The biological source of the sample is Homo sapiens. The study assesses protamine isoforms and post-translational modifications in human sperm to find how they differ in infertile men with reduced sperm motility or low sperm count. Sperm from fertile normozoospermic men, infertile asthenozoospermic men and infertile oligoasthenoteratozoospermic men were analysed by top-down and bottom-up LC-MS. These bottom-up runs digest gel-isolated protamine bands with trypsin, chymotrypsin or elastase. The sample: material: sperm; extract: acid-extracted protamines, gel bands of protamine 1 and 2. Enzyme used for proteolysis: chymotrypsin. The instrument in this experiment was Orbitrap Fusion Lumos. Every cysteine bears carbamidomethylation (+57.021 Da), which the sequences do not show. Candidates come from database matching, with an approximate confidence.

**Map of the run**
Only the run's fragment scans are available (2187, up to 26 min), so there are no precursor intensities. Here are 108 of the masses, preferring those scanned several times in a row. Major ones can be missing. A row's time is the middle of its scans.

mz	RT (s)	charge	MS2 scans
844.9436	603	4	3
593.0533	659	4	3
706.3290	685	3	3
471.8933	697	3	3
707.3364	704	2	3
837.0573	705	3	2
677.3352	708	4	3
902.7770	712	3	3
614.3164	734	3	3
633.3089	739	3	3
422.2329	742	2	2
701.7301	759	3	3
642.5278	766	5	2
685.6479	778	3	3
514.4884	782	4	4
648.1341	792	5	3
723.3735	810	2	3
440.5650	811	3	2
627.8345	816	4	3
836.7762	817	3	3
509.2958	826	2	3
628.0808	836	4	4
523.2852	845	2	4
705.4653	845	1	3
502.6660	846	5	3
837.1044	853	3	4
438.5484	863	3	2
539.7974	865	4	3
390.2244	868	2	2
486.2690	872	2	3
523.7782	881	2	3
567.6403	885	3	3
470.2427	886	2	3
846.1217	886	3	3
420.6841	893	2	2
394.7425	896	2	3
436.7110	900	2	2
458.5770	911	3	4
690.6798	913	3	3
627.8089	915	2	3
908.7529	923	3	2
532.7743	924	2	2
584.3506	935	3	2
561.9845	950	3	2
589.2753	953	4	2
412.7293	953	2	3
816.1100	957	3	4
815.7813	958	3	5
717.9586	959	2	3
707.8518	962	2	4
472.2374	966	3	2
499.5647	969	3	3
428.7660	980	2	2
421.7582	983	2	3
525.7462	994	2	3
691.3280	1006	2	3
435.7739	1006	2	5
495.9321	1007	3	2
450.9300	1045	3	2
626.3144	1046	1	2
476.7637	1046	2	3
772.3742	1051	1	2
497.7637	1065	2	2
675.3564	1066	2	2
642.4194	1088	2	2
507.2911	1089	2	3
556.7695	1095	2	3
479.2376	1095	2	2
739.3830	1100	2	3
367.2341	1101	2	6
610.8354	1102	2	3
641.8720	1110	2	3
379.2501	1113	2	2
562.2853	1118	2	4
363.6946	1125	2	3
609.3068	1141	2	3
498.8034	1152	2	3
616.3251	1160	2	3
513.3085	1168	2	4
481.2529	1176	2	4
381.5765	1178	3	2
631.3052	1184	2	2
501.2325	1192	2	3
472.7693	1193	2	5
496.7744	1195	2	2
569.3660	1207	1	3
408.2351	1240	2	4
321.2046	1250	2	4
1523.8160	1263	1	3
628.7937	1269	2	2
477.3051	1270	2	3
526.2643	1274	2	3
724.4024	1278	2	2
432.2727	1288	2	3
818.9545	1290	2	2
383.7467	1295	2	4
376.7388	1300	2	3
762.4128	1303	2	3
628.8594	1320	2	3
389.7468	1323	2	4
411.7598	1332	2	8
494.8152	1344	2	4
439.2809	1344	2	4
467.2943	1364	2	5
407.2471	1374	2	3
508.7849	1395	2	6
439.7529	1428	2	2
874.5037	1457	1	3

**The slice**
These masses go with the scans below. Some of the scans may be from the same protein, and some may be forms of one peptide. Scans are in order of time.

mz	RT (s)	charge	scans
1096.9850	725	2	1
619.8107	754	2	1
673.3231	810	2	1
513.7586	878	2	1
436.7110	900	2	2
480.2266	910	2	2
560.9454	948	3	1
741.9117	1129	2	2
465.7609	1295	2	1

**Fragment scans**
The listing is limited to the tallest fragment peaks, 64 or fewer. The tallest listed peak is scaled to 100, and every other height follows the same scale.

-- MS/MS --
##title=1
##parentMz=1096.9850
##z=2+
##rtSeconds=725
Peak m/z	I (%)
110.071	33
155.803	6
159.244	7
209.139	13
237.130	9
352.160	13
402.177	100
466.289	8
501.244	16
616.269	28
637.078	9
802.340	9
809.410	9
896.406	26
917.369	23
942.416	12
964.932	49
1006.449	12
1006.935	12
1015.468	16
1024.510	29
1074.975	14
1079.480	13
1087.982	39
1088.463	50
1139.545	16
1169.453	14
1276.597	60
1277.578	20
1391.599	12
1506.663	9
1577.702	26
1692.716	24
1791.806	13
Proposed peptides:
1. TYHVDAN[+0.9840]DHDQSRKSQQY, 98%
What each peak is: 402.177 b3+; 1276.597 y10+; 1088.463 parent-NH3++; 964.932 y16++; 1087.982 parent-H2O++; 110.071 Imm-H; 1024.510 y8+; 616.269 b5+; 1577.702 y13+; 896.406 y15++; 1692.716 y14+; 917.369 b8+; 501.244 b4+; 1139.545 y9+; 1169.453 b10+; 352.160 internal-HVD; 1791.806 y15+; 1006.449 b17++; 942.416 b16++; 802.340 b7+; 1506.663 y12+

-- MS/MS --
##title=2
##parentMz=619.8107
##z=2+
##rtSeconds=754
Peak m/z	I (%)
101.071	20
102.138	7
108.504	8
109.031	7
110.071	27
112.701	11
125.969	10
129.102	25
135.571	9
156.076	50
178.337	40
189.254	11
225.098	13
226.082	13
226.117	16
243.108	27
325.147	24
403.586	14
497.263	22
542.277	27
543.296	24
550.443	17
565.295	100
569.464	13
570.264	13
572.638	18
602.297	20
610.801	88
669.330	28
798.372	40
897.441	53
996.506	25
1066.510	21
Proposed peptides:
1. QNVVEVREEH, 99%
What each peak is: 610.801 parent-H2O++; 897.441 y7+; 156.076 y1+; 798.372 y6+; 669.330 y5+; 110.071 Imm-H; 243.108 b2+; 542.277 b9++; 996.506 y8+; 325.147 b3-NH3+; 1066.510 b9-NH3+; 101.071 a1+; 225.098 b2-H2O+; 570.264 y4+; 226.082 b2-NH3+

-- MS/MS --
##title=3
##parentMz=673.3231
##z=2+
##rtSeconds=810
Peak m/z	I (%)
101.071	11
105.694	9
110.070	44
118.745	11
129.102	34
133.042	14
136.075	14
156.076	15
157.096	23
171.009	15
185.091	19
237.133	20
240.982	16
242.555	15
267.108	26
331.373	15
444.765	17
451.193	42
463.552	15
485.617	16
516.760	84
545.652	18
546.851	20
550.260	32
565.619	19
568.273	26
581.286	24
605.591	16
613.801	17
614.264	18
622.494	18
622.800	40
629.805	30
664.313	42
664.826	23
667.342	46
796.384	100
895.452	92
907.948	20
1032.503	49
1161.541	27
Proposed peptides:
1. SPEHVEVYERT, 99%
What each peak is: 796.384 y6+; 895.452 y7+; 516.760 y8++; 1032.503 y8+; 667.342 y5+; 110.070 Imm-H; 451.193 b4+; 664.313 parent-H2O++; 550.260 b5+; 629.805 y10++; 1161.541 y9+; 568.273 y4+; 267.108 internal-EH; 581.286 y9++; 157.096 a2+; 237.133 internal-HV; 185.091 b2+; 613.801 b10++; 136.075 Imm-Y

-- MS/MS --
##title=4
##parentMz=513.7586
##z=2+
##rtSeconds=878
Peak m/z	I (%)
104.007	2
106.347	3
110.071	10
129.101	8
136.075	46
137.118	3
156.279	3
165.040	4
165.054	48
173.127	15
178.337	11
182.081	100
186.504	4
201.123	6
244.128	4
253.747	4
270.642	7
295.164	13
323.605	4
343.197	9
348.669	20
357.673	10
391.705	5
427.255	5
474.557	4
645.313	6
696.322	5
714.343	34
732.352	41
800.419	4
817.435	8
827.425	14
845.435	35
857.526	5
Proposed peptides:
1. KDVSQSSIY, 99%
What each peak is: 182.081 y1+; 136.075 Imm-Y; 732.352 b7+; 845.435 b8+; 714.343 b7-H2O+; 173.127 internal-SI-CO; 827.425 b8-H2O+; 295.164 y2+; 357.673 b7-H2O++; 343.197 b3+; 817.435 a8+; 270.642 b5-H2O++; 201.123 internal-SI; 645.313 b6+; 244.128 b2+

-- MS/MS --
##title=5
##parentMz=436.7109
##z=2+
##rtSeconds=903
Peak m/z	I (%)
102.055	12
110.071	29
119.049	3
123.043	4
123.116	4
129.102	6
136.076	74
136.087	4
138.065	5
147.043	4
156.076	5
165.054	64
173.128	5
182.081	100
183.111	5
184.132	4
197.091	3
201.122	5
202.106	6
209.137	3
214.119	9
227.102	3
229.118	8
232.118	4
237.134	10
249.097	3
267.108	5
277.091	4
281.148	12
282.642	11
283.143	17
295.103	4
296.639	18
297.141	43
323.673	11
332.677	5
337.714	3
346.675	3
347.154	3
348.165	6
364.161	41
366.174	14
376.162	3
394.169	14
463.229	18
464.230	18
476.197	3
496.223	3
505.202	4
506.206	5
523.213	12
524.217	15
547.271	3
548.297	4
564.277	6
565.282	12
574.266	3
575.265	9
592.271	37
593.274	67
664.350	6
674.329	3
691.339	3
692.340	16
Proposed peptides:
1. PEHVEVY, 98%
What each peak is: 182.081 y1+; 136.076 Imm-Y; 364.161 b3+; 592.271 b5+; 110.071 Imm-H; 296.639 b5++; 463.229 b4+; 366.174 internal-EHV; 281.148 y2+; 102.055 Imm-E; 237.134 internal-HV; 229.118 internal-VE; 348.165 internal-EHV-H2O; 564.277 a5+; 201.122 internal-VE-CO; 267.108 internal-EH; 232.118 b4++; 249.097 internal-EH-H2O; 574.266 b5-H2O+; 691.339 b6+; 227.102 b2+; 209.137 internal-HV-CO

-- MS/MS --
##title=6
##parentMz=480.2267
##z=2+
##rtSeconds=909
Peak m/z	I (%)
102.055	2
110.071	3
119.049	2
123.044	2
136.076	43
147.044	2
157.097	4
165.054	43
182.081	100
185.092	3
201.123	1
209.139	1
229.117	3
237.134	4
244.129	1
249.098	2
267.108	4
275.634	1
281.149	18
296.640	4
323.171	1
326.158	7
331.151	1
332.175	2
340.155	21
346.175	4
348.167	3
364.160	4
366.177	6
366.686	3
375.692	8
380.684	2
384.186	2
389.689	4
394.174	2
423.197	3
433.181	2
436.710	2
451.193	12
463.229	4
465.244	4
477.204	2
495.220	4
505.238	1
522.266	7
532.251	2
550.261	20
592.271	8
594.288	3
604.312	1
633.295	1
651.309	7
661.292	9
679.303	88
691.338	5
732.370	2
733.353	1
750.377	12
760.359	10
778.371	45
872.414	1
Relative to scan 5, this peptide measures about 87.03 Da heavier. Recurring here: that scan's y1+ and y2+. Shifted by that mass, divided by the ion's charge: that scan's b3+ to 451.193 (b4+ here), b4+ to 550.261 (b5+ here), b4++ to 275.634 (b5++ here), b5+ to 679.303 (b6+ here), b5++ to 340.155 (b6++ here).
Proposed peptides:
1. SPEHVEVY, 99%
What each peak is: 182.081 y1+; 679.303 b6+; 778.371 b7+; 136.076 Imm-Y; 340.155 b6++; 550.261 b5+; 281.149 y2+; 451.193 b4+; 750.377 a7+; 760.359 b7-H2O+; 661.292 b6-H2O+; 592.271 internal-PEHVE; 522.266 a5+; 651.309 a6+; 366.177 internal-EHV; 691.338 internal-PEHVEV; 463.229 internal-PEHV; 495.220 internal-EHVE; 389.689 b7++; 465.244 internal-HVEV; 364.160 internal-PEH; 157.097 a2+; 267.108 internal-EH; 237.134 internal-HV; 423.197 a4+; 348.167 internal-EHV-H2O; 110.071 Imm-H; 229.117 internal-VE; 185.092 b2+; 532.251 b5-H2O+; 436.710 y7++; 249.098 internal-EH-H2O; 102.055 Imm-E; 380.684 b7-H2O++; 433.181 b4-H2O+; 201.123 internal-VE-CO; 331.151 b6-H2O++; 275.634 b5++; 209.139 internal-HV-CO; 872.414 y7+

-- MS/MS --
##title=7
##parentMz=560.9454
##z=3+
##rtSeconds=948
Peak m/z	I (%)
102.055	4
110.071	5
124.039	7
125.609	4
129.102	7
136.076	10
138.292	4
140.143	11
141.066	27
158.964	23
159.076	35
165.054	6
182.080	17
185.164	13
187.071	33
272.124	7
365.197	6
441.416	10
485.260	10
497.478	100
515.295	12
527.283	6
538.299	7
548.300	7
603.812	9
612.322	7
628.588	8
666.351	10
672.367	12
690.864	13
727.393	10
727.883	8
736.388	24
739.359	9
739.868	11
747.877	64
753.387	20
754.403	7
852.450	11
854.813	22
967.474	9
Proposed peptides:
1. GEN[+0.9840]GVQKDVSQRSIY, 85%
What each peak is: 747.877 y13++; 159.076 a2+; 187.071 b2+; 753.387 y6+; 182.080 y1+; 852.450 y7+; 666.351 y5+; 136.076 Imm-Y; 603.812 y10-NH3++; 967.474 y8+; 739.359 y13-NH3++; 612.322 y10++; 548.300 y9++; 538.299 y4+; 272.124 internal-N[+0.9840]GV; 102.055 Imm-E

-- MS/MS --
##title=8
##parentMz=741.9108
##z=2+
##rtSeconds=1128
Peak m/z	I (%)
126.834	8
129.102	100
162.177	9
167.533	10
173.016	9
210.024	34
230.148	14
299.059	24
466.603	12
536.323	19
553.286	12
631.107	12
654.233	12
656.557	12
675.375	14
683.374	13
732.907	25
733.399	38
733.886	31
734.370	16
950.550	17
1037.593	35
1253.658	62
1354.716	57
Proposed peptides:
1. KTSESSTILVVRY, 90%
What each peak is: 1253.658 y11+; 1354.716 y12+; 733.399 parent-NH3++; 1037.593 y9+; 732.907 parent-H2O++; 536.323 y4+; 950.550 y8+; 230.148 b2+

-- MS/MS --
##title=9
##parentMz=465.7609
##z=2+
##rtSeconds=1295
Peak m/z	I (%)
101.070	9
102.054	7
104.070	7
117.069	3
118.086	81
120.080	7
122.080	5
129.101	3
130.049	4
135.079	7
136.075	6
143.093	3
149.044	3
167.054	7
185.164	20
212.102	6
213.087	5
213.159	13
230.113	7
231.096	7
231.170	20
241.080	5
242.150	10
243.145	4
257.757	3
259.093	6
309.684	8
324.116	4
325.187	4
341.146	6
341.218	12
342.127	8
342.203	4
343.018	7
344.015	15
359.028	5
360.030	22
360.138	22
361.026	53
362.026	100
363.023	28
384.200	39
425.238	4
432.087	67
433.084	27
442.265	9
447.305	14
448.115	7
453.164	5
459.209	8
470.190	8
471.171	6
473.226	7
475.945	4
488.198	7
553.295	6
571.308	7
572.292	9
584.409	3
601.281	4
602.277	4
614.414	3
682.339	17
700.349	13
Proposed peptides:
1. VLQTEELV, 99%
What each peak is: 118.086 y1+; 360.138 internal-TEE; 185.164 a2+; 231.170 y2+; 682.339 b6-H2O+; 213.159 b2+; 700.349 b6+; 341.218 b3+; 572.292 y5-H2O+; 442.265 b4+; 101.070 Imm-Q; 342.127 internal-TEE-H2O; 488.198 internal-QTEE; 102.054 Imm-E; 571.308 b5+; 473.226 internal-TEEL; 553.295 b5-H2O+; 342.203 y3-H2O+; 425.238 b4-NH3+

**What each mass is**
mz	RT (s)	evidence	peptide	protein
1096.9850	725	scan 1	TYHVDAN[+0.9840]DHDQSRKSQQY	SEMG1
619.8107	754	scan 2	QNVVEVREEH	SEMG1
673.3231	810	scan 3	SPEHVEVYERT	PRM2
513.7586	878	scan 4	KDVSQSSIY	SEMG1
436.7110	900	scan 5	PEHVEVY	PRM2
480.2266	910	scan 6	SPEHVEVY	PRM2
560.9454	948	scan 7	GEN[+0.9840]GVQKDVSQRSIY	SEMG1
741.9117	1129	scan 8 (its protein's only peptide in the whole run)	KTSESSTILVVRY	SPANXB1 (or a close relative) (rests on one peptide)
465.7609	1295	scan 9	VLQTEELV	SEMG1 (or a close relative)

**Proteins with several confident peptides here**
- Scans 1, 2, 4, 7 and 9: 5 peptides of Semenogelin-1 (SEMG1, P04279). These scans cover residues 68-85, 195-202, 221-230, 307-315 and 361-375 of its 462 residues. 1 of the peptides could also come from a close relative.
- Scans 3, 5 and 6: 3 peptides of Protamine-2 (PRM2, P04554). These scans cover residues 37-47 of its 102 residues.